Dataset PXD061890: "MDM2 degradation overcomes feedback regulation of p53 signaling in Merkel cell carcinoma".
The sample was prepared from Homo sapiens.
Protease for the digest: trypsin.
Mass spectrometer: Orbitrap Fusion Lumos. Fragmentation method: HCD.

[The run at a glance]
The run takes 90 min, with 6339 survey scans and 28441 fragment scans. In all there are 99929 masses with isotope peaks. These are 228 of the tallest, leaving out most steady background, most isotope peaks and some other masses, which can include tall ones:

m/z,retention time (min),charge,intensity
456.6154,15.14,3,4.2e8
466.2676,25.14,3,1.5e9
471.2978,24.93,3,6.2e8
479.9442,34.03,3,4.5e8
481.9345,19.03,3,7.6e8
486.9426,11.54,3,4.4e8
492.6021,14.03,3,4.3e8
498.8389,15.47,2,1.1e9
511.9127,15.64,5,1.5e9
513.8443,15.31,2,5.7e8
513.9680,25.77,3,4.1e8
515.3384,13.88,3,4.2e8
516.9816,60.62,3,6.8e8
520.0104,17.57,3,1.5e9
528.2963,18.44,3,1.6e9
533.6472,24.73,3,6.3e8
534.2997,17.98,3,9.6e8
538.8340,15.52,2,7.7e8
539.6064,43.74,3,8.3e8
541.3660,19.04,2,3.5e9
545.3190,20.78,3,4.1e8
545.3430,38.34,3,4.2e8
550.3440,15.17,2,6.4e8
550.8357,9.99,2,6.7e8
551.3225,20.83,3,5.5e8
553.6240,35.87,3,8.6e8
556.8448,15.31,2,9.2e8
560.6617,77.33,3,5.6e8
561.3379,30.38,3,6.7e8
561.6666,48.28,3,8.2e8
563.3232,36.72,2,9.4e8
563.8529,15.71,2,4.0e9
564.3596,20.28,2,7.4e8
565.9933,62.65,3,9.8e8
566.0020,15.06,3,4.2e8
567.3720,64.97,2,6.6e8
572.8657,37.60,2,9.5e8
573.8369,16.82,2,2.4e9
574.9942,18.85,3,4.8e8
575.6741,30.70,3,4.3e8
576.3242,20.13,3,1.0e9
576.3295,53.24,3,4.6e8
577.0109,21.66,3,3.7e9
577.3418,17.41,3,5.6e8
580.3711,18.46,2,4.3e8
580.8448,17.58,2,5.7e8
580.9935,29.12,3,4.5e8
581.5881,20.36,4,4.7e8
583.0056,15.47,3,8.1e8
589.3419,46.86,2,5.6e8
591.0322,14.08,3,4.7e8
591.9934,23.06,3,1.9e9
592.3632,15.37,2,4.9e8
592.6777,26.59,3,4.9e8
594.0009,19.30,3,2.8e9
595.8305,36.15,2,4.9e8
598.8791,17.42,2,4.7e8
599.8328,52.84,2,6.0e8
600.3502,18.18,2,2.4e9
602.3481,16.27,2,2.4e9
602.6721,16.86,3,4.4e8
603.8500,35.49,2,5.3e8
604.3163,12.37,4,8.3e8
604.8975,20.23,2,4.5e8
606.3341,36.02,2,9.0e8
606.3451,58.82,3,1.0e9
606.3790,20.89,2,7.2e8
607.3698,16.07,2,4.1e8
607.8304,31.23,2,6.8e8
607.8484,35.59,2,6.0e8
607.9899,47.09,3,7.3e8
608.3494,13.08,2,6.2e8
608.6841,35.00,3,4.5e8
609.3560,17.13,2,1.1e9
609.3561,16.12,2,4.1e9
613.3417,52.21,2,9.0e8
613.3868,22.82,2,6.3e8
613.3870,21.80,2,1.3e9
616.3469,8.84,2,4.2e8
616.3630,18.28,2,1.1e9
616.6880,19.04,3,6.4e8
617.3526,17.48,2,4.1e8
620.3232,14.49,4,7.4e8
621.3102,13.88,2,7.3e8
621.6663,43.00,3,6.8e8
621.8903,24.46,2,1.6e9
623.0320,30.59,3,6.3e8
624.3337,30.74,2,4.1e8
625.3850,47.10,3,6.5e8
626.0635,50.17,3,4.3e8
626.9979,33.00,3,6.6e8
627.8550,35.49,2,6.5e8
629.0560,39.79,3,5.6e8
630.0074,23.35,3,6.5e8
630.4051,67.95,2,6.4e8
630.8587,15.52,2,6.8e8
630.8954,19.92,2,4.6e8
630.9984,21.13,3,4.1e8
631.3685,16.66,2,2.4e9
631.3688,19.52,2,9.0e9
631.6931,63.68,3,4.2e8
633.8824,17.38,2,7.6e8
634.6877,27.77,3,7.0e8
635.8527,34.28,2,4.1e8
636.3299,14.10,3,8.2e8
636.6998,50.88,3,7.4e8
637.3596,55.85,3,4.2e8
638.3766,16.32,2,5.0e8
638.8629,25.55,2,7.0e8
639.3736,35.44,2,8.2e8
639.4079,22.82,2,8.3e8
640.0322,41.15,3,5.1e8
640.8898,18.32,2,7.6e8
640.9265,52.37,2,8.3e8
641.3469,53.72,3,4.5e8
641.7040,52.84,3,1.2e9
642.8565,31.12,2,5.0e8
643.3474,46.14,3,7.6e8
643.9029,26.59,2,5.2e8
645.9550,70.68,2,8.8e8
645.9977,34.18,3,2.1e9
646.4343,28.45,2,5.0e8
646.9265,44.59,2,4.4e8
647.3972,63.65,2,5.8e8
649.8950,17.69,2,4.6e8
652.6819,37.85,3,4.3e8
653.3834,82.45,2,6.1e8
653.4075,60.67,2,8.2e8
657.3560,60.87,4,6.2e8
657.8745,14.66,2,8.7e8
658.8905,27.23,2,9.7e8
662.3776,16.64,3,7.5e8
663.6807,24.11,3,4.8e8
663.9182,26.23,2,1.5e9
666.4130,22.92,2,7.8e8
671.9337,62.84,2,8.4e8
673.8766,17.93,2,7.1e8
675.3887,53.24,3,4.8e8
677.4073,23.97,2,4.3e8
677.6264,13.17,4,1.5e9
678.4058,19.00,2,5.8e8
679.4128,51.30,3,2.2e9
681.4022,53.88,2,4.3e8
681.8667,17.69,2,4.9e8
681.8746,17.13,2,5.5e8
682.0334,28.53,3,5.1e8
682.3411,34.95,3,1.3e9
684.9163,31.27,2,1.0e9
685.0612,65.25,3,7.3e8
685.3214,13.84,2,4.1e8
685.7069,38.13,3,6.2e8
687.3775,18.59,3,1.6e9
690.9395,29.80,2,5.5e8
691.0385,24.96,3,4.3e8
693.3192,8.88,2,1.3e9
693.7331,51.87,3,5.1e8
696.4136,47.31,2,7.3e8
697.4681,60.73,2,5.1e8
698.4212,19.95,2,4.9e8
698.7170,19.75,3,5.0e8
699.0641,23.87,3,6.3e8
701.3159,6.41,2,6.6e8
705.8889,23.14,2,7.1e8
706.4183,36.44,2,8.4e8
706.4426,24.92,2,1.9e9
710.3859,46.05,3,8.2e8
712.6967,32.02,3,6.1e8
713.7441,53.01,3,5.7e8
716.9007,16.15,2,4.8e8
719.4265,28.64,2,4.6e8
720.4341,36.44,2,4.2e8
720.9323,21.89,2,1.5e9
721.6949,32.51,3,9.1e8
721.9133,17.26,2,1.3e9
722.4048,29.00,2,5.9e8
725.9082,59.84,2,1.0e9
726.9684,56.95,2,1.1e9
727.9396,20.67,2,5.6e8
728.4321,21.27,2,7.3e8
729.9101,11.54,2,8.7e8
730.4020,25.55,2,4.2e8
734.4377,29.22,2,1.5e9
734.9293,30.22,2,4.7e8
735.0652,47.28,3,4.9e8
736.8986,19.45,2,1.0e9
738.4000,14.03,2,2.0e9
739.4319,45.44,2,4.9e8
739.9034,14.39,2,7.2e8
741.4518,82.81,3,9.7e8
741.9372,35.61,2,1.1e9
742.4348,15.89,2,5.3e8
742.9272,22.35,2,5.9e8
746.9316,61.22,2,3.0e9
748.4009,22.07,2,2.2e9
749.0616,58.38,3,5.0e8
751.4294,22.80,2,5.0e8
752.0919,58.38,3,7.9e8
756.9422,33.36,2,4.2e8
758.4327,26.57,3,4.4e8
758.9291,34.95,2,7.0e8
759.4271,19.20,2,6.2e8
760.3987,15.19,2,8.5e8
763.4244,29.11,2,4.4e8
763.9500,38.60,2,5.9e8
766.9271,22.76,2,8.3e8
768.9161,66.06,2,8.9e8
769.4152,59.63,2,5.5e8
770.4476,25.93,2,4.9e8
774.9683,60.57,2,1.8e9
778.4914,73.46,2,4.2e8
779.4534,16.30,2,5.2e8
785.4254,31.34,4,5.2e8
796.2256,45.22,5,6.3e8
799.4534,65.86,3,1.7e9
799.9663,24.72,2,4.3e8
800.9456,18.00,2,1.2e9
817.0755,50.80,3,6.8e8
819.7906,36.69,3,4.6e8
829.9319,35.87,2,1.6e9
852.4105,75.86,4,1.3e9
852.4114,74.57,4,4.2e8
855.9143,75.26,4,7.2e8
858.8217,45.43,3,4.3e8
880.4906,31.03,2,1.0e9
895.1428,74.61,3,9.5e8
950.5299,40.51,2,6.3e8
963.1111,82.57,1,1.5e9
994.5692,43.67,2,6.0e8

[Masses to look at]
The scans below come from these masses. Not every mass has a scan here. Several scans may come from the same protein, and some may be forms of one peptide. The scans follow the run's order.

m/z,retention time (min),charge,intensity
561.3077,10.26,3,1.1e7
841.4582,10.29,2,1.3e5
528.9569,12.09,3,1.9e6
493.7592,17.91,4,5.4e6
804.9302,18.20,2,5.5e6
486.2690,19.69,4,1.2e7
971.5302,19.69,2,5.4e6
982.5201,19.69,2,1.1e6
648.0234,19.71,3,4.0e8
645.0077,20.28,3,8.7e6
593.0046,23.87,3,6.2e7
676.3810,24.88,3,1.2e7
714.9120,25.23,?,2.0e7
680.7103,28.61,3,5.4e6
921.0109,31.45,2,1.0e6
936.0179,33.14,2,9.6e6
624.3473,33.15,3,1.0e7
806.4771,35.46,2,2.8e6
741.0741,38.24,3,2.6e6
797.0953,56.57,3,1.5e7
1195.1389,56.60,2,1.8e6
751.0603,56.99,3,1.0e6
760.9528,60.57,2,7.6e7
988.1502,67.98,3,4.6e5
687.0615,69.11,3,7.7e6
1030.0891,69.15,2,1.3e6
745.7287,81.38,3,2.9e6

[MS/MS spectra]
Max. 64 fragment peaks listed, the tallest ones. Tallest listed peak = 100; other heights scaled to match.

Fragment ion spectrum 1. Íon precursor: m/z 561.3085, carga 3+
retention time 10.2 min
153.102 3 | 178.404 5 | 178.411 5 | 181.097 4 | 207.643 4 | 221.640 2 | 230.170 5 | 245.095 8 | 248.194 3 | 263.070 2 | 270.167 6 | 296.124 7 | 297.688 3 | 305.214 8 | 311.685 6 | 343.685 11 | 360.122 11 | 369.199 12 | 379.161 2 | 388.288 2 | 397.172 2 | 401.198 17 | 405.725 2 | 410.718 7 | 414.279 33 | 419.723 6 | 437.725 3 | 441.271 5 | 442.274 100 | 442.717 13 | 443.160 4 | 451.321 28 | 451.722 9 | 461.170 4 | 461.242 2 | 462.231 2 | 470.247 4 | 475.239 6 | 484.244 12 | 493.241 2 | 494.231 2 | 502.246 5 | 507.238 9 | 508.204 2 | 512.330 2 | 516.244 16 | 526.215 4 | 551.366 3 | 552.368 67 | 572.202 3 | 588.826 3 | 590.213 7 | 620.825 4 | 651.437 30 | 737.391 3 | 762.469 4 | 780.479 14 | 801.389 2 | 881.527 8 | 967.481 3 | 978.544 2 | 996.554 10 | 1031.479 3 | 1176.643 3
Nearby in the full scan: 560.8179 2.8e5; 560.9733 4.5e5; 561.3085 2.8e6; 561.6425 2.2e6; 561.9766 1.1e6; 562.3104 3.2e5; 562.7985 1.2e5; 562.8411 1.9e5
First choice: [TMTpro]-HPM[Oxidation]DTEVTK[TMTpro]
Confidence: high
Source protein: AP-2 complex subunit alpha-2 (AP2A2, O94973)
Fragment annotation:
y(1) +K[TMTpro]	451.321
y(2) +T	552.368
y(3) +V	651.437
y(4) +E	780.479
y(5) +T	881.527
y(5)^2	441.271
y(6) +D	996.554
y(8)^2 +PM[Oxidation]	620.825
b(1) +[TMTpro]-H	442.274
b(1)^2	221.640
b(2)^2 +P	270.167
b(3)^2 +M[Oxidation]	343.685
b(4) +D	801.389
b(4)^2	401.198
b(5)^2 +T	451.722
b(6) +E	1031.479
b(6)^2	516.244
y(4)-H2O	762.469
y(6)-H2O	978.544
y(8)-CH4SO	1176.643
y(8)-CH4SO^2	588.826
b(4)-CH4SO	737.391
b(5)-H2O^2	442.717
b(6)-CH4SO	967.481
b(6)-H2O^2	507.238
a(1)	414.279
internal PM[Oxidation]	245.095
internal M[Oxidation]D	263.070
internal PM[Oxidation]D	360.122
internal PM[Oxidation]DT	461.170
internal PM[Oxidation]DTE	590.213
cleaved tag	305.214

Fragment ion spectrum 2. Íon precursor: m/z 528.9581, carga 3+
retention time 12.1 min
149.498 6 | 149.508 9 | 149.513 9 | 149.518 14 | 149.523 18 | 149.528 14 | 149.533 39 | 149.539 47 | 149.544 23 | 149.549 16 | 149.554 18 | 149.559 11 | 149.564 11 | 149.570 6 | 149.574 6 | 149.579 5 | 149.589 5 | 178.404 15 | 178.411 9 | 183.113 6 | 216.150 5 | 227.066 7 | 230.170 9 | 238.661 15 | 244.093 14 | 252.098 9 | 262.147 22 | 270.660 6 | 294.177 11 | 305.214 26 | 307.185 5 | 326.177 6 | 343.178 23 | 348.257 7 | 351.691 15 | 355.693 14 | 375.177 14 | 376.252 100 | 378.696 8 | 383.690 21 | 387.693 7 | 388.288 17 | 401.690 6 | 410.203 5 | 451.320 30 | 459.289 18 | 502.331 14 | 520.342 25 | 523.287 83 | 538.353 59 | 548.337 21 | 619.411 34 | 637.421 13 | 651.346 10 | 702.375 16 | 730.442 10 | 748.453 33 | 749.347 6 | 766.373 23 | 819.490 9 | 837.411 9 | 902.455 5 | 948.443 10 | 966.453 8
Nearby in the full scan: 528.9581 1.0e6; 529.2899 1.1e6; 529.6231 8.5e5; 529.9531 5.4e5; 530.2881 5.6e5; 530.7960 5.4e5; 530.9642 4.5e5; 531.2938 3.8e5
First choice: [TMTpro]-AM[Oxidation]QDAE[Dehydrated]VSK[TMTpro]
Confidence: medium
Lower-ranked matches: [TMTpro]-AM[Oxidation]QDAEVS[Dehydrated]K[TMTpro] (very low)
Source protein: Stress-70 protein, mitochondrial (HSPA9, P38646)
Fragment annotation for the first candidate:
y(1) +K[TMTpro]	451.320
y(2) +S	538.353
y(3) +V	637.421
y(4) +E[Dehydrated]	748.453
y(5) +A	819.490
b(1) +[TMTpro]-A	376.252
b(2) +M[Oxidation]	523.287
b(3) +Q	651.346
b(4) +D	766.373
b(5) +A	837.411
b(6) +E[Dehydrated]	948.443
y(2)-H2O	520.342
y(3)-H2O	619.411
y(4)-H2O	730.442
b(2)-CH4SO	459.289
b(4)-CH4SO	702.375
b(4)-NH3	749.347
a(1)	348.257
internal QD	244.093
cleaved tag	305.214

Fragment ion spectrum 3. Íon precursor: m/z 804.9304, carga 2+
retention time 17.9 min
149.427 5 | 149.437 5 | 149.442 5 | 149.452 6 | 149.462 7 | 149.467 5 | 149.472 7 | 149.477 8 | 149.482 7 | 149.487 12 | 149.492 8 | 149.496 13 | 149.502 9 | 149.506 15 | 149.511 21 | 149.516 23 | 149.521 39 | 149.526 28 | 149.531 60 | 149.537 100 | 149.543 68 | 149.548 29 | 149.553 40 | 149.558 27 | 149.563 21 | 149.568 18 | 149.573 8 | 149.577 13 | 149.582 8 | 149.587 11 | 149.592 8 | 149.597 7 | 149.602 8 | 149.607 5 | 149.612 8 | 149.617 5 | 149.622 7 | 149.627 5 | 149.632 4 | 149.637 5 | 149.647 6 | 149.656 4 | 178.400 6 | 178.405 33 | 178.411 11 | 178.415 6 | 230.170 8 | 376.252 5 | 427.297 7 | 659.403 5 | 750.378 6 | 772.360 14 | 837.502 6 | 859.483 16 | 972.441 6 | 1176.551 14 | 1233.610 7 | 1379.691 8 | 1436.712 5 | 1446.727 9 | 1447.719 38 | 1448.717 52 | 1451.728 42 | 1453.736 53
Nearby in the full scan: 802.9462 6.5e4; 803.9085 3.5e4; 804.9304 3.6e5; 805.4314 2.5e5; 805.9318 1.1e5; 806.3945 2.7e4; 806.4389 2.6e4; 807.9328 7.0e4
First choice: unidentified

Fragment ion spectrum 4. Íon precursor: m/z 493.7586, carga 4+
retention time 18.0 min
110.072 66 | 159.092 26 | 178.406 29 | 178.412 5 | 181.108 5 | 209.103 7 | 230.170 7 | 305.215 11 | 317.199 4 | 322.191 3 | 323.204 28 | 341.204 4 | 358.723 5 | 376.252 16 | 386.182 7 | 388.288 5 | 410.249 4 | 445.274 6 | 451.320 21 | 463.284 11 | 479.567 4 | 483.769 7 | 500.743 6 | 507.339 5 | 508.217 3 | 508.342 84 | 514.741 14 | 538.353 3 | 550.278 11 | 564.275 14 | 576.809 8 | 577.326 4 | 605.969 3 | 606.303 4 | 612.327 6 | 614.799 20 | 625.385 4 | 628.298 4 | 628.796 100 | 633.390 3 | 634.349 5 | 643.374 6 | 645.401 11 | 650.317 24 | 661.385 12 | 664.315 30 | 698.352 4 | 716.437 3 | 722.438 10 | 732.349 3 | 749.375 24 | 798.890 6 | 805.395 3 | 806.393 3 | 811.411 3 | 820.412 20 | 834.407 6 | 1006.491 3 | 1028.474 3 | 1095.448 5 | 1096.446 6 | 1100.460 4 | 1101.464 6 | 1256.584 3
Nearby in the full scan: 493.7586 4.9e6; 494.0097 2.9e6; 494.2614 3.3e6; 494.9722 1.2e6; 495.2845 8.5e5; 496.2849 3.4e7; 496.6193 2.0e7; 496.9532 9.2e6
First choice: no reliable match

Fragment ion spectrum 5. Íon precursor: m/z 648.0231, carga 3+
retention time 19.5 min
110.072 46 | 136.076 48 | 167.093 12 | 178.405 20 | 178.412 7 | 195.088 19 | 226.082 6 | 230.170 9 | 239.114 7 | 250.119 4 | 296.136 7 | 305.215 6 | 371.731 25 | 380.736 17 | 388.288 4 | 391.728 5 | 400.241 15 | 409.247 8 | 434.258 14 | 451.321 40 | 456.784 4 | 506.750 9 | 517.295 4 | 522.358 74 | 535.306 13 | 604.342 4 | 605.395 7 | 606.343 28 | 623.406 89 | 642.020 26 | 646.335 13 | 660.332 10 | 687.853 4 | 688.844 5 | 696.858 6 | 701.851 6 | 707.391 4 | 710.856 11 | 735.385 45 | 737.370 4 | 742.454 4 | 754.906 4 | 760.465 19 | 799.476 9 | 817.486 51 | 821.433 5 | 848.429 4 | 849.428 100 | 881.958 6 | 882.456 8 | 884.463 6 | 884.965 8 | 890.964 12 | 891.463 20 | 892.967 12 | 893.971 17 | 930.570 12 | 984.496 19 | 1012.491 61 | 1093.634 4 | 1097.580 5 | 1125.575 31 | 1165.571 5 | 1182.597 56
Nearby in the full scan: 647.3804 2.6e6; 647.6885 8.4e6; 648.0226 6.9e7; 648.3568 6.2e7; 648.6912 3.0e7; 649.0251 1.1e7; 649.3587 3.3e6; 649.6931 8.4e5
First choice: [TMTpro]-ETAENYLGHTAK[TMTpro]
Confidence: high
Source protein: Stress-70 protein, mitochondrial (HSPA9, P38646)
Fragment annotation:
y(1) +K[TMTpro]	451.321
y(2) +A	522.358
y(3) +T	623.406
y(4) +H	760.465
y(4)^2	380.736
y(5) +G	817.486
y(5)^2	409.247
y(6) +L	930.570
y(7) +Y	1093.634
y(8)^2 +N	604.342
y(11)^2 +TAE	754.906
b(1) +[TMTpro]-E	434.258
b(2) +T	535.306
b(3) +A	606.343
b(4) +E	735.385
b(5) +N	849.428
b(6) +Y	1012.491
b(7) +L	1125.575
b(8) +G	1182.597
b(9)^2 +H	660.332
b(10)^2 +T	710.856
y(3)-H2O	605.395
y(4)-H2O	742.454
y(4)-H2O^2	371.731
y(5)-H2O	799.476
y(5)-H2O^2	400.241
y(6)-H2O^2	456.784
b(2)-H2O	517.295
b(8)-NH3	1165.571
b(10)-H2O^2	701.851
b(11)-H2O^2	737.370
a(4)	707.391
a(5)	821.433
a(6)	984.496
a(7)	1097.580
prec-H2O^3	642.020
internal GH-CO	167.093
internal GH	195.088
internal HT	239.114
internal GHT	296.136
immonium H	110.072
immonium Y	136.076
cleaved tag	305.215

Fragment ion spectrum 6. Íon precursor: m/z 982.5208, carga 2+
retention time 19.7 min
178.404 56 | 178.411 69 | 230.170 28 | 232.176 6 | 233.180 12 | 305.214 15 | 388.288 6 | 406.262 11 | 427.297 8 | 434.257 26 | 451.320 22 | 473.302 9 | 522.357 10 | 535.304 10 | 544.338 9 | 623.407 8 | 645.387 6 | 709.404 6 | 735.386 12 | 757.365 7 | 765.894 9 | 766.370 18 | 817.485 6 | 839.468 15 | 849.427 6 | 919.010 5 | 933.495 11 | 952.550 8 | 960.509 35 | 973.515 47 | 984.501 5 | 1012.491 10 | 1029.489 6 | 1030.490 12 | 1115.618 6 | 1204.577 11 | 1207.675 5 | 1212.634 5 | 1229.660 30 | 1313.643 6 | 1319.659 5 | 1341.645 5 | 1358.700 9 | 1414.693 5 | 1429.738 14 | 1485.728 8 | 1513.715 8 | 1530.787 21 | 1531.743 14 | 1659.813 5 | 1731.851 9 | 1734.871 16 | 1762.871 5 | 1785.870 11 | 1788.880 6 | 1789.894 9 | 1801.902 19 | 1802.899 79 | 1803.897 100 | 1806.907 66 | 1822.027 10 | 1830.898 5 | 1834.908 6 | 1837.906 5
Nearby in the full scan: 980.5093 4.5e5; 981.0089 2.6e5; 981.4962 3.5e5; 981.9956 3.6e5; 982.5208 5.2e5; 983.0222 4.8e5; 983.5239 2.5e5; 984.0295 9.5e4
First choice: unassigned

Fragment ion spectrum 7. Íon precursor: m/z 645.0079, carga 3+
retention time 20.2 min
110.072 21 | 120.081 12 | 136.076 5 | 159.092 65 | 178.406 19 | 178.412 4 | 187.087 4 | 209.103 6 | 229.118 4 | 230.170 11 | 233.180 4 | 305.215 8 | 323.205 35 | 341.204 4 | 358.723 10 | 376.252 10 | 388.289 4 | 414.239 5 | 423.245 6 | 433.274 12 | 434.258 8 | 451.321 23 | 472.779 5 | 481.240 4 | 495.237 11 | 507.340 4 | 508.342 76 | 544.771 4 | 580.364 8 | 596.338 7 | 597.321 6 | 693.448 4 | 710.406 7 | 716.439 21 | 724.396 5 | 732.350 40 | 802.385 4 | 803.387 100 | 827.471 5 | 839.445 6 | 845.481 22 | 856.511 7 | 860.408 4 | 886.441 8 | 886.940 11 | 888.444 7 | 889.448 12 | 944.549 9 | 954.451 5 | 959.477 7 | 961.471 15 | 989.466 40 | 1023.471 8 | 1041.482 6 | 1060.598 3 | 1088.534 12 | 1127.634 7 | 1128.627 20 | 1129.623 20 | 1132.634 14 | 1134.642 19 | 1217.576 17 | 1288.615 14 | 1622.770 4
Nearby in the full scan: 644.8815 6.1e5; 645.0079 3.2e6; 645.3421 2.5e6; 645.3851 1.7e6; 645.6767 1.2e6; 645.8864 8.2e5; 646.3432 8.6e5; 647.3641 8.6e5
First choice: [TMTpro]-ASN[Ammonia-loss]GDAWVEAHGK[TMTpro]
Confidence: medium
Source protein: Stress-70 protein, mitochondrial (HSPA9, P38646), if the peptide is right
Fragment annotation:
y(1) +K[TMTpro]	451.321
y(2) +G	508.342
y(3)^2 +H	323.205
y(4) +A	716.439
y(4)^2	358.723
y(5) +E	845.481
y(5)^2	423.245
y(6) +V	944.549
y(6)^2	472.779
b(1) +[TMTpro]-A	376.252
b(5)	732.350
b(6) +A	803.387
b(7) +W	989.466
b(8) +V	1088.534
b(9) +E	1217.576
b(10) +A	1288.615
y(5)-H2O	827.471
y(5)-H2O^2	414.239
a(7)	961.471
internal AH	209.103
internal VE	229.118
immonium H	110.072
immonium W	159.092
cleaved tag	305.215

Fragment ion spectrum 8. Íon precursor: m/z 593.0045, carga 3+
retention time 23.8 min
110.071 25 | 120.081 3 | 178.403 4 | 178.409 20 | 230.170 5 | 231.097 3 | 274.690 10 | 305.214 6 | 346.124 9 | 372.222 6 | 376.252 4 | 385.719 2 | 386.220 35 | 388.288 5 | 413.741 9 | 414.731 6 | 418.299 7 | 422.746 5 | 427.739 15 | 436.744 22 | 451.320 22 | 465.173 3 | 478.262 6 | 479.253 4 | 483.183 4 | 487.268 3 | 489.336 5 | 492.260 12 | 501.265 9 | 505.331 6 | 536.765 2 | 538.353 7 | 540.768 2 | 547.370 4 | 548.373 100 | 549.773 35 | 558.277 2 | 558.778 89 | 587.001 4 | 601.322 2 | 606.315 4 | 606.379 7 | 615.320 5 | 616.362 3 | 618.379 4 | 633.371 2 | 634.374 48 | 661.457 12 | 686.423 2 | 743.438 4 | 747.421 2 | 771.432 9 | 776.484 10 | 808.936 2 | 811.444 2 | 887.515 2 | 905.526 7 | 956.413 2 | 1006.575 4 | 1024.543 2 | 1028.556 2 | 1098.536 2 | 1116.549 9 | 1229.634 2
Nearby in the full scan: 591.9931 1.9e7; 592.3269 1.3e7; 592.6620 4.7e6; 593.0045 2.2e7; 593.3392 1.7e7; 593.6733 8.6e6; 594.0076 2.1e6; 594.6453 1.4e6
First choice: [TMTpro]-LSEHTEDLPK[TMTpro]
Confidence: high
Source protein: Negative elongation factor A (NELFA, Q9H3P2)
Fragment annotation:
y(1) +K[TMTpro]	451.320
y(2) +P	548.373
y(2)^2	274.690
y(3) +L	661.457
y(4) +D	776.484
y(5) +E	905.526
y(6) +T	1006.575
b(1) +[TMTpro]-L	418.299
b(2) +S	505.331
b(3) +E	634.374
b(4) +H	771.432
b(4)^2	386.220
b(5)^2 +T	436.744
b(6)^2 +E	501.265
b(7) +D	1116.549
b(7)^2	558.778
b(8) +L	1229.634
b(8)^2	615.320
y(5)-H2O	887.515
b(3)-H2O	616.362
b(5)-H2O^2	427.739
b(6)-H2O^2	492.260
b(7)-H2O	1098.536
b(7)-H2O^2	549.773
b(8)-H2O^2	606.315
a(3)	606.379
a(4)	743.438
prec-H2O^3	587.001
internal TE	231.097
internal TED	346.124
internal HTED	483.183
immonium H	110.071
cleaved tag	305.214

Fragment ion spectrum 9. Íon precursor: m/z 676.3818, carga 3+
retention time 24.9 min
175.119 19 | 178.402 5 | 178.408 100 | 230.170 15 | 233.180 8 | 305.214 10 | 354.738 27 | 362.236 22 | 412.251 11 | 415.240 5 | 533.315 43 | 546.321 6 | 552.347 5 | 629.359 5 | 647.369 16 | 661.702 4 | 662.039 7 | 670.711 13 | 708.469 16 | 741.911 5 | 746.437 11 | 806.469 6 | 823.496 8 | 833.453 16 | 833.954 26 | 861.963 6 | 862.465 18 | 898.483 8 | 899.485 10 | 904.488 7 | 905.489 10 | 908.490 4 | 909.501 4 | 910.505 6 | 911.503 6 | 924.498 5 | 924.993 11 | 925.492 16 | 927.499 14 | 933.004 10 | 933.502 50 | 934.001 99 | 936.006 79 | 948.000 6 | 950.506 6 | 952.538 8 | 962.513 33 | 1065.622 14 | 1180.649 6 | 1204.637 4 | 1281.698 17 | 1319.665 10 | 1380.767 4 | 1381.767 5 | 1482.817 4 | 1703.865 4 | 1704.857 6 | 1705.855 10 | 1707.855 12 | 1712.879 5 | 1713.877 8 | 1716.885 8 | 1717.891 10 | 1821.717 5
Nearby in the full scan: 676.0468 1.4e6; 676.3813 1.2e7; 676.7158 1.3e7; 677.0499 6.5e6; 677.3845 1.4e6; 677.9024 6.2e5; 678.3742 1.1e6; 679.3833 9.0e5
First choice: [TMTpro]-GPSTVTDLEDTK[TMTpro]R
Confidence: high
Source protein: AP-2 complex subunit alpha-2 (AP2A2, O94973)
Fragment annotation:
y(1) +R	175.119
y(3) +TK[TMTpro]	708.469
y(3)^2	354.738
y(4) +D	823.496
y(4)^2	412.251
y(5) +E	952.538
y(6) +L	1065.622
y(6)^2	533.315
y(7) +D	1180.649
y(8) +T	1281.698
y(9) +V	1380.767
y(12)^2 +PST	833.453
b(1) +[TMTpro]-G	362.236
b(3) +PS	546.321
b(4) +T	647.369
b(5) +V	746.437
b(7) +TD	962.513
b(9) +LE	1204.637
b(10) +D	1319.665
y(4)-NH3	806.469
b(4)-H2O	629.359
prec-NH3^3	670.711
cleaved tag	305.214
y(12)^2+i	833.954
y(9)+i	1381.767

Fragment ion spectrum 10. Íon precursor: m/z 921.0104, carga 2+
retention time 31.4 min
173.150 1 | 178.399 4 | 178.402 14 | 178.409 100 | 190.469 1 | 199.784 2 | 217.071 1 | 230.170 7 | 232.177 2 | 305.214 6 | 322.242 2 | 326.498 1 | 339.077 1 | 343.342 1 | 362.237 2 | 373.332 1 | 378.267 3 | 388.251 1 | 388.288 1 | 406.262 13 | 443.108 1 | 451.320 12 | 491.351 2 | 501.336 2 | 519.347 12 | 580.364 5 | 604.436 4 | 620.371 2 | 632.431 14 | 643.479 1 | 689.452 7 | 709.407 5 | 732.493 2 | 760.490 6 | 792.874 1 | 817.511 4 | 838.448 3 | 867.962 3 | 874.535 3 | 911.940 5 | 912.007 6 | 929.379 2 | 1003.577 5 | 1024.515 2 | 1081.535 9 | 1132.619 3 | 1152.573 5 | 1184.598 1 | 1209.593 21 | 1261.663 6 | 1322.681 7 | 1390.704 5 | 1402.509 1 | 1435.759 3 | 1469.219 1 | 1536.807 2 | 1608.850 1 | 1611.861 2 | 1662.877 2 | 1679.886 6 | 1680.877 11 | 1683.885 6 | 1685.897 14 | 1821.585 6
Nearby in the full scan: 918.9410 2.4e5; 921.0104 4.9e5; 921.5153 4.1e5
First choice: [TMTpro]-TLLGAGGEEEEK[TMTpro]
Confidence: high
Source protein: Plasma membrane calcium-transporting ATPase 2 (ATP2B2, Q01814) (or a close relative)
Fragment annotation:
y(1) +K[TMTpro]	451.320
y(2) +E	580.364
y(3) +E	709.407
y(4) +E	838.448
y(6) +GE	1024.515
y(7) +G	1081.535
y(8) +A	1152.573
y(9) +G	1209.593
y(10) +L	1322.681
y(11) +L	1435.759
b(1) +[TMTpro]-T	406.262
b(2) +L	519.347
b(3) +L	632.431
b(4) +G	689.452
b(5) +A	760.490
b(6) +G	817.511
b(7) +G	874.535
b(8) +E	1003.577
b(9) +E	1132.619
b(10) +E	1261.663
b(11) +E	1390.704
b(2)-H2O	501.336
a(1)	378.267
a(2)	491.351
a(3)	604.436
a(5)	732.493
prec-H2O^2	912.007
cleaved tag	305.214

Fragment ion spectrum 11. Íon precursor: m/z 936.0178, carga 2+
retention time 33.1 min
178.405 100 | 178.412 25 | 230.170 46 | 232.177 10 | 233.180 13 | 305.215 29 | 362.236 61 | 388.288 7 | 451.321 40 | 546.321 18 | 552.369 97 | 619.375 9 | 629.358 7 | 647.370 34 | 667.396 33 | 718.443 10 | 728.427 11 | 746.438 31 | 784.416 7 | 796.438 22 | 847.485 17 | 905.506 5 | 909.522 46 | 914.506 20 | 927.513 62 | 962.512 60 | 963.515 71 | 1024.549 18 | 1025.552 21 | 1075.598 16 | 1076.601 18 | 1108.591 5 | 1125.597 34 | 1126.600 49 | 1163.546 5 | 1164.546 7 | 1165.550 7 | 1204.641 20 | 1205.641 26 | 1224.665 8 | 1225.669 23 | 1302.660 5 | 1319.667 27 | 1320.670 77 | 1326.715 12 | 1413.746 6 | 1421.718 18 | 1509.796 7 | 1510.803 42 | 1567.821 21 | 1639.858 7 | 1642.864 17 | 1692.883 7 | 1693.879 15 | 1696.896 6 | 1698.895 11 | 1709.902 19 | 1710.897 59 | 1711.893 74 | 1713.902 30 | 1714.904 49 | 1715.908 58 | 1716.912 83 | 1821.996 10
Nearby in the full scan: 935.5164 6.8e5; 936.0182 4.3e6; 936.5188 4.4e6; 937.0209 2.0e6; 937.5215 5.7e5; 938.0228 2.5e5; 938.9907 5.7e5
Compared with scan 9, this peptide measures about 156.10 Da lighter. Recurring here: that scan's b(1), b(3), b(4), b(5), b(7), b(9) and b(10). Moved by the same mass: scan 9's y(3) to 552.369 (y(2) here), y(4) to 667.396 (y(3) here), y(5) to 796.438 (y(4) here), y(6) to 909.522 (y(5) here), y(7) to 1024.549 (y(6) here).
First choice: [TMTpro]-GPSTVTDLEDTK[TMTpro]
Confidence: high
Source protein: AP-2 complex subunit alpha-2 (AP2A2, O94973)
Fragment annotation:
y(1) +K[TMTpro]	451.321
y(2) +T	552.369
y(3) +D	667.396
y(4) +E	796.438
y(5) +L	909.522
y(6) +D	1024.549
y(7) +T	1125.597
y(8) +V	1224.665
y(11) +PST	1509.796
b(1) +[TMTpro]-G	362.236
b(3) +PS	546.321
b(4) +T	647.370
b(5) +V	746.438
b(6) +T	847.485
b(7) +D	962.512
b(8) +L	1075.598
b(9) +E	1204.641
b(10) +D	1319.667
b(4)-H2O	629.358
b(5)-H2O	728.427
a(4)	619.375
a(5)	718.443
prec-NH3^2	927.513
cleaved tag	305.215
b(7)+i	963.515
y(6)+i	1025.552
b(8)+i	1076.601
b(9)+i	1205.641

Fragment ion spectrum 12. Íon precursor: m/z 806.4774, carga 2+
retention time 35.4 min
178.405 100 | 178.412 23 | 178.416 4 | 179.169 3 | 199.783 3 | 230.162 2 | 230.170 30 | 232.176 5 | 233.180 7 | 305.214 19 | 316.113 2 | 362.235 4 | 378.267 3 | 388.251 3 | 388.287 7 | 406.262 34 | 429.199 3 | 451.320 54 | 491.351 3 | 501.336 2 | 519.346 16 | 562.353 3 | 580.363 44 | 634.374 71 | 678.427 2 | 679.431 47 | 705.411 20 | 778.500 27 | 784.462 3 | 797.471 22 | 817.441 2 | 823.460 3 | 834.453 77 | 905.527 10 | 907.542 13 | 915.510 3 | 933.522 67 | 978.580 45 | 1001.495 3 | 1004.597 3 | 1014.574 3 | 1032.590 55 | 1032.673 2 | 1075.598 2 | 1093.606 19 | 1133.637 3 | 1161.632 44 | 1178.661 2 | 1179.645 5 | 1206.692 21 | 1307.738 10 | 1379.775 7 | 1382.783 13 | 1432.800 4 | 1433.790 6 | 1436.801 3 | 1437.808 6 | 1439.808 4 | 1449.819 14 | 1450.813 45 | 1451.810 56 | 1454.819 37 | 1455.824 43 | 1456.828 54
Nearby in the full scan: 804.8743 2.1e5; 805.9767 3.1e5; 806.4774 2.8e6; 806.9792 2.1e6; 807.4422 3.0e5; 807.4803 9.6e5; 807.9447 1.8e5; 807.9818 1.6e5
First choice: [TMTpro]-TLDAEVVEK[TMTpro]
Confidence: high
Source protein: Negative elongation factor A (NELFA, Q9H3P2)
Fragment annotation:
y(1) +K[TMTpro]	451.320
y(2) +E	580.363
y(3) +V	679.431
y(4) +V	778.500
y(5) +E	907.542
y(6) +A	978.580
y(7) +D	1093.606
y(8) +L	1206.692
b(1) +[TMTpro]-T	406.262
b(2) +L	519.346
b(3) +D	634.374
b(4) +A	705.411
b(5) +E	834.453
b(6) +V	933.522
b(7) +V	1032.590
b(8) +E	1161.632
y(2)-H2O	562.353
y(7)-H2O	1075.598
b(2)-H2O	501.336
b(6)-H2O	915.510
b(7)-H2O	1014.574
a(1)	378.267
a(2)	491.351
a(6)	905.527
a(7)	1004.597
a(8)	1133.637
prec-H2O^2	797.471
internal DAE	316.113
internal LDAE	429.199
cleaved tag	305.214

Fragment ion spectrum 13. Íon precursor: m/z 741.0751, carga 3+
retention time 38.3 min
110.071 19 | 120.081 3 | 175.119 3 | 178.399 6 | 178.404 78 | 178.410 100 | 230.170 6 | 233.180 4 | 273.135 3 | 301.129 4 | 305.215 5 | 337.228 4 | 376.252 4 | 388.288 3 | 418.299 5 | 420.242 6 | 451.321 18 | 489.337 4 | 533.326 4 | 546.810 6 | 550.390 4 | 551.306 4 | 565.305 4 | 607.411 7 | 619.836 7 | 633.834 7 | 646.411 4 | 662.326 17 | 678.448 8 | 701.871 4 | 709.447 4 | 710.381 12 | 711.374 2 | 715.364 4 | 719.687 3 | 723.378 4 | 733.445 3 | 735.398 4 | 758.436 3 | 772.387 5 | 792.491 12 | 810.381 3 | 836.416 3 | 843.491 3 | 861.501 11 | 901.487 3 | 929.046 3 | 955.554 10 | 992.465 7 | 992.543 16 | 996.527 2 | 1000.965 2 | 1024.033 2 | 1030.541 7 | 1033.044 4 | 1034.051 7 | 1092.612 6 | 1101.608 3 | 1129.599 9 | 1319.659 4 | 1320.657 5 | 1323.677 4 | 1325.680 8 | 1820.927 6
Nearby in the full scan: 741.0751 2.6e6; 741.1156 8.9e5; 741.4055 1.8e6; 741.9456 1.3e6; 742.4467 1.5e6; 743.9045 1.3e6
First choice: [TMTpro]-DLLSQMHHYNAGVK[TMTpro]
Confidence: high
Source protein: Testis-expressed protein 10 (TEX10, Q9NXF1)
Fragment annotation:
y(1) +K[TMTpro]	451.321
y(2) +V	550.390
y(3) +G	607.411
y(4) +A	678.448
y(5) +N	792.491
y(6) +Y	955.554
y(7) +H	1092.612
y(7)^2	546.810
y(13)^2	901.487
b(1) +[TMTpro]-D	420.242
b(2) +L	533.326
b(3) +L	646.411
b(4) +S	733.445
b(5) +Q	861.501
b(6) +M	992.543
b(7) +H	1129.599
b(7)^2	565.305
b(8)^2 +H	633.834
b(9)^2 +Y	715.364
b(10)^2 +N	772.387
b(12)^2 +AG	836.416
b(5)-H2O	843.491
a(7)	1101.608
prec-NH3^3	735.398
immonium H	110.071
cleaved tag	305.215

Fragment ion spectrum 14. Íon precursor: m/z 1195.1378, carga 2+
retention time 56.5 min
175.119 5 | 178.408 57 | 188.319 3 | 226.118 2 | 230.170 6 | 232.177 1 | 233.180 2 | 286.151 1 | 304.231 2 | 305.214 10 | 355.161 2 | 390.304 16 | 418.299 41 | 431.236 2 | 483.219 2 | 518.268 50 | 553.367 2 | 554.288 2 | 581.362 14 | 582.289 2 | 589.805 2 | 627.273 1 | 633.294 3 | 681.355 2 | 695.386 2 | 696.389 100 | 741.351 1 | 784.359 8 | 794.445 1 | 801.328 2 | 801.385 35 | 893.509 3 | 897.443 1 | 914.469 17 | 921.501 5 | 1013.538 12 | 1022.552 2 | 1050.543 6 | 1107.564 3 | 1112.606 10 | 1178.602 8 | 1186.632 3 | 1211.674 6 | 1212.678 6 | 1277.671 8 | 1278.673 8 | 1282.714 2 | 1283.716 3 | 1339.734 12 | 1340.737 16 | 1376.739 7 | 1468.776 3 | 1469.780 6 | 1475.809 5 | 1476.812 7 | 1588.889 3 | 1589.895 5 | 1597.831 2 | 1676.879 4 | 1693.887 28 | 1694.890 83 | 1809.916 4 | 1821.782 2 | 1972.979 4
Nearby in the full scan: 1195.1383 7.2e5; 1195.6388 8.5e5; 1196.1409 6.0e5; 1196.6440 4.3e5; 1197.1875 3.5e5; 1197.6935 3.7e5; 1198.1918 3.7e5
First choice: [TMTpro]-IYDPQEGAVVVLPADSQQR
Confidence: high
Source protein: Testis-expressed protein 10 (TEX10, Q9NXF1)
Fragment annotation:
y(1) +R	175.119
y(3) +QQ	431.236
y(4) +S	518.268
y(5) +D	633.294
y(7) +PA	801.385
y(8) +L	914.469
y(9) +V	1013.538
y(10) +V	1112.606
y(11) +V	1211.674
y(12) +A	1282.714
y(13) +G	1339.734
y(14) +E	1468.776
y(16) +PQ	1693.887
b(1) +[TMTpro]-I	418.299
b(2) +Y	581.362
b(3) +D	696.389
b(5) +PQ	921.501
b(6) +E	1050.543
b(7) +G	1107.564
b(8) +A	1178.602
b(9) +V	1277.671
b(10) +V	1376.739
b(11) +V	1475.809
b(12) +L	1588.889
y(2)-NH3	286.151
y(7)-NH3	784.359
y(8)-NH3	897.443
a(1)	390.304
a(2)	553.367
a(5)	893.509
a(6)	1022.552
prec-NH3^2	1186.632
internal PQ	226.118
internal PQE	355.161
internal PQEGA	483.219
internal PQEGAV	582.289
internal PADSQQ	627.273
cleaved tag	305.214
y(11)+i	1212.678
b(9)+i	1278.673
y(12)+i	1283.716
y(13)+i	1340.737
b(11)+i	1476.812
b(12)+i	1589.895

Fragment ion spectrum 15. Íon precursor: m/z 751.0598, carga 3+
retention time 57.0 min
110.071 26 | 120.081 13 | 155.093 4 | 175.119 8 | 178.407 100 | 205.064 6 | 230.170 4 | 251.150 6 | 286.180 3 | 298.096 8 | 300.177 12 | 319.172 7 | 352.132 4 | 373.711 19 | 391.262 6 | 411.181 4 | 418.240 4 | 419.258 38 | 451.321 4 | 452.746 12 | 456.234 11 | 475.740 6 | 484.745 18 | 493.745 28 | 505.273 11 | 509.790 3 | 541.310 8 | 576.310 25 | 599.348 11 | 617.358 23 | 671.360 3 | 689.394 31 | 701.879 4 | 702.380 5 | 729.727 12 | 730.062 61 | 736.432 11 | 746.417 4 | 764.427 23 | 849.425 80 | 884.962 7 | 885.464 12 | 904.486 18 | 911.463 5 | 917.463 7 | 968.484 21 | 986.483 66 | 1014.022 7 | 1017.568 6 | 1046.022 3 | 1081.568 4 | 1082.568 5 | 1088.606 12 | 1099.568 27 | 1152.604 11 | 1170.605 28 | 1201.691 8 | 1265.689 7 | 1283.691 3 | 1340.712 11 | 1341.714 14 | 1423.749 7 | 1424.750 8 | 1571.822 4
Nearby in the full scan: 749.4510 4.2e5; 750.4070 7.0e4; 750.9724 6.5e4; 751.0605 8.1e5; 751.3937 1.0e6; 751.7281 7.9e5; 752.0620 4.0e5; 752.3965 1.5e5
First choice: [TMTpro]-NPTFM[Oxidation]GLALHC[Carbamidomethyl]IASVGSR
Confidence: high
Source protein: AP-2 complex subunit alpha-2 (AP2A2, O94973)
Fragment annotation:
y(1) +R	175.119
y(3) +GS	319.172
y(4) +V	418.240
y(5) +S	505.273
y(6) +A	576.310
y(7) +I	689.394
y(8) +C[Carbamidomethyl]	849.425
y(9) +H	986.483
y(9)^2	493.745
y(10) +L	1099.568
y(11) +A	1170.605
y(12) +L	1283.691
y(13) +G	1340.712
b(1) +[TMTpro]-N	419.258
b(3) +PT	617.358
b(4) +F	764.427
b(5) +M[Oxidation]	911.463
b(6) +G	968.484
b(7) +L	1081.568
b(8) +A	1152.604
b(9) +L	1265.689
b(10)^2 +H	701.879
b(14)^2	917.463
y(9)-H2O^2	484.745
y(14)-CH4SO	1423.749
b(3)-H2O	599.348
b(4)-H2O	746.417
b(6)-CH4SO	904.486
b(7)-CH4SO	1017.568
b(8)-CH4SO	1088.606
b(9)-CH4SO	1201.691
a(1)	391.262
a(4)	736.432
prec-CH4SO^3	729.727
internal M[Oxidation]G	205.064
internal LH	251.150
internal HC[Carbamidomethyl]	298.096
internal FM[Oxidation]G	352.132
internal LHC[Carbamidomethyl]	411.181
immonium H	110.071
immonium F	120.081
b(10)^2+i	702.380
b(7)+i	1082.568
y(13)+i	1341.714
y(14)-CH4SO+i	1424.750

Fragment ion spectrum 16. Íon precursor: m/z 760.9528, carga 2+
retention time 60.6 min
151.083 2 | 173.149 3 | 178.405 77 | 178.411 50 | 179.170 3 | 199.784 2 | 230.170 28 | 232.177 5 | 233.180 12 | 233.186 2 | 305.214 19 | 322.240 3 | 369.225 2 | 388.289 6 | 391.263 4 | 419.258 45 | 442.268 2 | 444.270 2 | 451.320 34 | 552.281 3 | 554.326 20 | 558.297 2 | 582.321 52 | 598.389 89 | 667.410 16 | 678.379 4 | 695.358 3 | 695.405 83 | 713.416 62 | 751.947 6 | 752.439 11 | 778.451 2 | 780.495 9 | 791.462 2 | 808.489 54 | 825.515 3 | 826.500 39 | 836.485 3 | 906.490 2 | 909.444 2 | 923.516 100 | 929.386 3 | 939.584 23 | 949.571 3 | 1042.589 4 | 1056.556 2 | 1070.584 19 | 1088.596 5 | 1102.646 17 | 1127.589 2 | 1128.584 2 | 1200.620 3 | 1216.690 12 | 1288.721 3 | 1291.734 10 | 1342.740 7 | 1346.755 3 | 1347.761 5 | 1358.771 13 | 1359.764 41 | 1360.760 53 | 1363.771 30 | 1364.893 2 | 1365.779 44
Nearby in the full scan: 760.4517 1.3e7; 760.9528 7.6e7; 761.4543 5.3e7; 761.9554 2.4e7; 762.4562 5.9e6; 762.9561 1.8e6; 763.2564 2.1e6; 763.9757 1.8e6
First choice: [TMTpro]-NYLIDFK[TMTpro]
Confidence: high
Source protein: Testis-expressed protein 10 (TEX10, Q9NXF1)
Fragment annotation:
y(1) +K[TMTpro]	451.320
y(2) +F	598.389
y(3) +D	713.416
y(4) +I	826.500
y(5) +L	939.584
y(6) +Y	1102.646
b(1) +[TMTpro]-N	419.258
b(2) +Y	582.321
b(3) +L	695.405
b(4) +I	808.489
b(5) +D	923.516
b(6) +F	1070.584
b(3)-NH3	678.379
b(4)-NH3	791.462
b(5)-NH3	906.490
a(1)	391.263
a(2)	554.326
a(3)	667.410
a(4)	780.495
a(6)	1042.589
prec-H2O^2	751.947
prec-NH3^2	752.439
cleaved tag	305.214

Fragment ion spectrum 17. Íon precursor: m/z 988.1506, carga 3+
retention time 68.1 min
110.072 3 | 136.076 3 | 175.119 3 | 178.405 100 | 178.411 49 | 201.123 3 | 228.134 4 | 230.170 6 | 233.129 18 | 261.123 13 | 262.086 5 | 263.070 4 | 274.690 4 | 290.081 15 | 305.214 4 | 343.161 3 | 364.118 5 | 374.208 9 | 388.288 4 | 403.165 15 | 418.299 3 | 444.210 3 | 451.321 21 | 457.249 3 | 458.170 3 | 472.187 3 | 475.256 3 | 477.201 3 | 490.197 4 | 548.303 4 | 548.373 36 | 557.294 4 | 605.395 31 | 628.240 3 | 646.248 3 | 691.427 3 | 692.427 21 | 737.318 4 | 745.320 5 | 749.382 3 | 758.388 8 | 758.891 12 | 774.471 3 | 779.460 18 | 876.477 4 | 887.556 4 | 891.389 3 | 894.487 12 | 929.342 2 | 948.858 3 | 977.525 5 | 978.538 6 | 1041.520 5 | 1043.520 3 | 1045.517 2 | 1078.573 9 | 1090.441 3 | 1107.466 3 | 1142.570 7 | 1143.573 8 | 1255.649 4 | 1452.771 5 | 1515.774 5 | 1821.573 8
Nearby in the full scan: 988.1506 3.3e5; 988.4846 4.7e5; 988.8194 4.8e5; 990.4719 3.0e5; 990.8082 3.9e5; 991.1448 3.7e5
First choice: C[Carbamidomethyl]ELSSSVQTDINLPYLTM[Oxidation]DSSGPK[TMTpro]
Confidence: high
Source protein: Stress-70 protein, mitochondrial (HSPA9, P38646)
Fragment annotation:
y(1) +K[TMTpro]	451.321
y(2) +P	548.373
y(2)^2	274.690
y(3) +G	605.395
y(4) +S	692.427
y(5) +S	779.460
y(6) +D	894.487
y(7) +M[Oxidation]	1041.520
y(8) +T	1142.570
y(9) +L	1255.649
y(11) +PY	1515.774
y(11)^2	758.388
b(2) +C[Carbamidomethyl]E	290.081
b(3) +L	403.165
b(4) +S	490.197
b(8)	891.389
b(10) +TD	1107.466
y(6)-H2O	876.477
y(7)-CH4SO	977.525
y(8)-CH4SO	1078.573
y(11)-H2O^2	749.382
b(4)-H2O	472.187
b(6)-H2O	646.248
b(7)-H2O	745.320
b(10)-NH3	1090.441
a(2)	262.086
internal LS	201.123
internal VQ	228.134
internal PY-CO	233.129
internal PY	261.123
internal M[Oxidation]D	263.070
internal DIN	343.161
internal TM[Oxidation]D	364.118
internal LPY	374.208
internal VQTD	444.210
internal PYLT	475.256
internal LTM[Oxidation]D	477.201
internal PYLTM[Oxidation]D	737.318
immonium Y	136.076
cleaved tag	305.214
y(11)^2+i	758.891
y(8)+i	1143.573

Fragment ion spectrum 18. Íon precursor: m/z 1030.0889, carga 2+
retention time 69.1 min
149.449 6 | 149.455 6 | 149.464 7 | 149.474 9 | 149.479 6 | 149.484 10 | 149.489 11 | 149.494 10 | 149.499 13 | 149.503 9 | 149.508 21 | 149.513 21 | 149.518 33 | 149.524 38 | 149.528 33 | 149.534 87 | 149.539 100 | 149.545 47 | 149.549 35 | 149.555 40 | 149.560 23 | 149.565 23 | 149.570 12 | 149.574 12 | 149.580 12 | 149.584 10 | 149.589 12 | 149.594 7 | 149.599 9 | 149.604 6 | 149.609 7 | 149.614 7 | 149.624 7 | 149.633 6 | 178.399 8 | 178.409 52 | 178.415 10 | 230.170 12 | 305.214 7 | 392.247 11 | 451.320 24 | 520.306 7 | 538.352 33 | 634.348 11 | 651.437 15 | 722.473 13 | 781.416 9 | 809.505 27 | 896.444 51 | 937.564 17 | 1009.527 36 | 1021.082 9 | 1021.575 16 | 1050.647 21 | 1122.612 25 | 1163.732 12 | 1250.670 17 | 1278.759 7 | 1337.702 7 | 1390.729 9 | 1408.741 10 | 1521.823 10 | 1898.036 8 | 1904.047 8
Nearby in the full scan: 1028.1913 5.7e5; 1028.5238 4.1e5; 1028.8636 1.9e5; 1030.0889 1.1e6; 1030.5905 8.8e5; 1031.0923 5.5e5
First choice: [TMTpro]-SQNFDILQSAISK[TMTpro]
Confidence: high
Source protein: Testis-expressed protein 10 (TEX10, Q9NXF1)
Fragment annotation:
y(1) +K[TMTpro]	451.320
y(2) +S	538.352
y(3) +I	651.437
y(4) +A	722.473
y(5) +S	809.505
y(6) +Q	937.564
y(7) +L	1050.647
y(8) +I	1163.732
y(9) +D	1278.759
b(1) +[TMTpro]-S	392.247
b(2) +Q	520.306
b(3) +N	634.348
b(4) +F	781.416
b(5) +D	896.444
b(6) +I	1009.527
b(7) +L	1122.612
b(8) +Q	1250.670
b(9) +S	1337.702
b(10) +A	1408.741
b(11) +I	1521.823
b(10)-H2O	1390.729
prec-H2O^2	1021.082
prec-NH3^2	1021.575
cleaved tag	305.214

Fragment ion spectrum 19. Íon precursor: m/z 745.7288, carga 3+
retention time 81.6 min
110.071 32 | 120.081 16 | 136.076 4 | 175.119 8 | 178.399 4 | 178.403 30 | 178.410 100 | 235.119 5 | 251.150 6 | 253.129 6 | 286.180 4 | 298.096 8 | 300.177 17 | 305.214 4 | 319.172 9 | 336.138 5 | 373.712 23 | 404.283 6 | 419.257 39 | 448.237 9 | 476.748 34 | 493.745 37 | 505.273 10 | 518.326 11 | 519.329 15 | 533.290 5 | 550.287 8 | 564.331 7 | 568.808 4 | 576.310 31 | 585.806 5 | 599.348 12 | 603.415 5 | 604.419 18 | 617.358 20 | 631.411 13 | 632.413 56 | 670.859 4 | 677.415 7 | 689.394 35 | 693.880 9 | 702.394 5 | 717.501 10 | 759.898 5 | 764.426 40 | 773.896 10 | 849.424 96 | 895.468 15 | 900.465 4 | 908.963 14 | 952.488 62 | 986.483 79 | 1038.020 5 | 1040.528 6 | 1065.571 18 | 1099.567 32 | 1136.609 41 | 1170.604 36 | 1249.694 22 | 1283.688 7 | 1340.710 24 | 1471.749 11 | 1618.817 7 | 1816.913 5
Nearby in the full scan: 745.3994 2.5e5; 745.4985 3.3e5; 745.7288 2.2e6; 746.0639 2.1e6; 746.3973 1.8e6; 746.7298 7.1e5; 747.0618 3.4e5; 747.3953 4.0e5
Against scan 15, the neutral mass is about 15.99 Da lighter. The peaks in common include that scan's y(7), y(8), y(9), y(9)^2, y(10), y(11), y(12) and y(13). Moved by the same mass: scan 15's b(5) to 895.468, b(6) to 952.488, b(7) to 1065.571, b(8) to 1136.609, b(9) to 1249.694.
First choice: [TMTpro]-NPTFMGLALHC[Carbamidomethyl]IASVGSR
Confidence: high
Source protein: AP-2 complex subunit alpha-2 (AP2A2, O94973)
Fragment annotation:
y(1) +R	175.119
y(3) +GS	319.172
y(5) +SV	505.273
y(6) +A	576.310
y(7) +I	689.394
y(8) +C[Carbamidomethyl]	849.424
y(9) +H	986.483
y(9)^2	493.745
y(10) +L	1099.567
y(10)^2	550.287
y(11) +A	1170.604
y(11)^2	585.806
y(12) +L	1283.688
y(13) +G	1340.710
y(13)^2	670.859
y(14) +M	1471.749
y(15) +F	1618.817
y(17) +PT	1816.913
y(17)^2	908.963
b(1) +[TMTpro]-N	419.257
b(3) +PT	617.358
b(4) +F	764.426
b(5) +M	895.468
b(6) +G	952.488
b(7) +L	1065.571
b(8) +A	1136.609
b(9) +L	1249.694
b(10)^2 +H	693.880
b(11)^2 +C[Carbamidomethyl]	773.896
b(3)-H2O	599.348
b(14)-H2O^2	900.465
internal LH	251.150
internal HC[Carbamidomethyl]	298.096
internal FMG	336.138
immonium H	110.071
immonium F	120.081
cleaved tag	305.214

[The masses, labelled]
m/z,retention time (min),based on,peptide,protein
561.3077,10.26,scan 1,[TMTpro]-HPM[Oxidation]DTEVTK[TMTpro],AP2A2
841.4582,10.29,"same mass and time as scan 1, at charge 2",[TMTpro]-HPM[Oxidation]DTEVTK[TMTpro],AP2A2
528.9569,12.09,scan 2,[TMTpro]-AM[Oxidation]QDAE[Dehydrated]VSK[TMTpro] (site uncertain),HSPA9
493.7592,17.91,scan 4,no label,-
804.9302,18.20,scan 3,no label,-
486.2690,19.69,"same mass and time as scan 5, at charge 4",[TMTpro]-ETAENYLGHTAK[TMTpro],HSPA9
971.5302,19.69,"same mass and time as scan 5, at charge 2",[TMTpro]-ETAENYLGHTAK[TMTpro],HSPA9
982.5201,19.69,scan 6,no label,-
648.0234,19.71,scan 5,[TMTpro]-ETAENYLGHTAK[TMTpro],HSPA9
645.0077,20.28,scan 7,[TMTpro]-ASN[Ammonia-loss]GDAWVEAHGK[TMTpro] (uncertain),"HSPA9, if the peptide is right"
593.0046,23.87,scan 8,[TMTpro]-LSEHTEDLPK[TMTpro],NELFA
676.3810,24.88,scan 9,[TMTpro]-GPSTVTDLEDTK[TMTpro]R,AP2A2
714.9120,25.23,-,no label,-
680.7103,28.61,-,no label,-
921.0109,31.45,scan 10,[TMTpro]-TLLGAGGEEEEK[TMTpro],ATP2B2 (or a close relative)
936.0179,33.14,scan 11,[TMTpro]-GPSTVTDLEDTK[TMTpro],AP2A2
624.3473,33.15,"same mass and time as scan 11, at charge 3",[TMTpro]-GPSTVTDLEDTK[TMTpro],AP2A2
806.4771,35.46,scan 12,[TMTpro]-TLDAEVVEK[TMTpro],NELFA
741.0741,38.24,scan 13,[TMTpro]-DLLSQMHHYNAGVK[TMTpro],TEX10
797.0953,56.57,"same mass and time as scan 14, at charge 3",[TMTpro]-IYDPQEGAVVVLPADSQQR,TEX10
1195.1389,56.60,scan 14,[TMTpro]-IYDPQEGAVVVLPADSQQR,TEX10
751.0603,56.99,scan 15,[TMTpro]-NPTFM[Oxidation]GLALHC[Carbamidomethyl]IASVGSR,AP2A2
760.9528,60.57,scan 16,[TMTpro]-NYLIDFK[TMTpro],TEX10
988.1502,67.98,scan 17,C[Carbamidomethyl]ELSSSVQTDINLPYLTM[Oxidation]DSSGPK[TMTpro],HSPA9
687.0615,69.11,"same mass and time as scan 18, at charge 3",[TMTpro]-SQNFDILQSAISK[TMTpro],TEX10
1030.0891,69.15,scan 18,[TMTpro]-SQNFDILQSAISK[TMTpro],TEX10
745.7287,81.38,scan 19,[TMTpro]-NPTFMGLALHC[Carbamidomethyl]IASVGSR,AP2A2

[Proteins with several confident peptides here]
- Scans 1, 9, 11, 15 and 19: 4 peptides of AP-2 complex subunit alpha-2 (AP2A2, O94973). These scans cover residues 124-141, 620-632 and 859-867 of its 939 residues.
- Scans 2, 5 and 17: 3 peptides of Stress-70 protein, mitochondrial (HSPA9, P38646). These scans cover residues 176-187, 317-340 and 369-377 of its 679 residues. Scan 7 may belong here too.
- Scans 8 and 12: 2 peptides of Negative elongation factor A (NELFA, Q9H3P2). These scans cover residues 277-285 and 482-491 of its 528 residues.
- Scans 13, 14, 16 and 18: 4 peptides of Testis-expressed protein 10 (TEX10, Q9NXF1). These scans cover residues 61-74, 386-392, 599-617 and 747-759 of its 929 residues.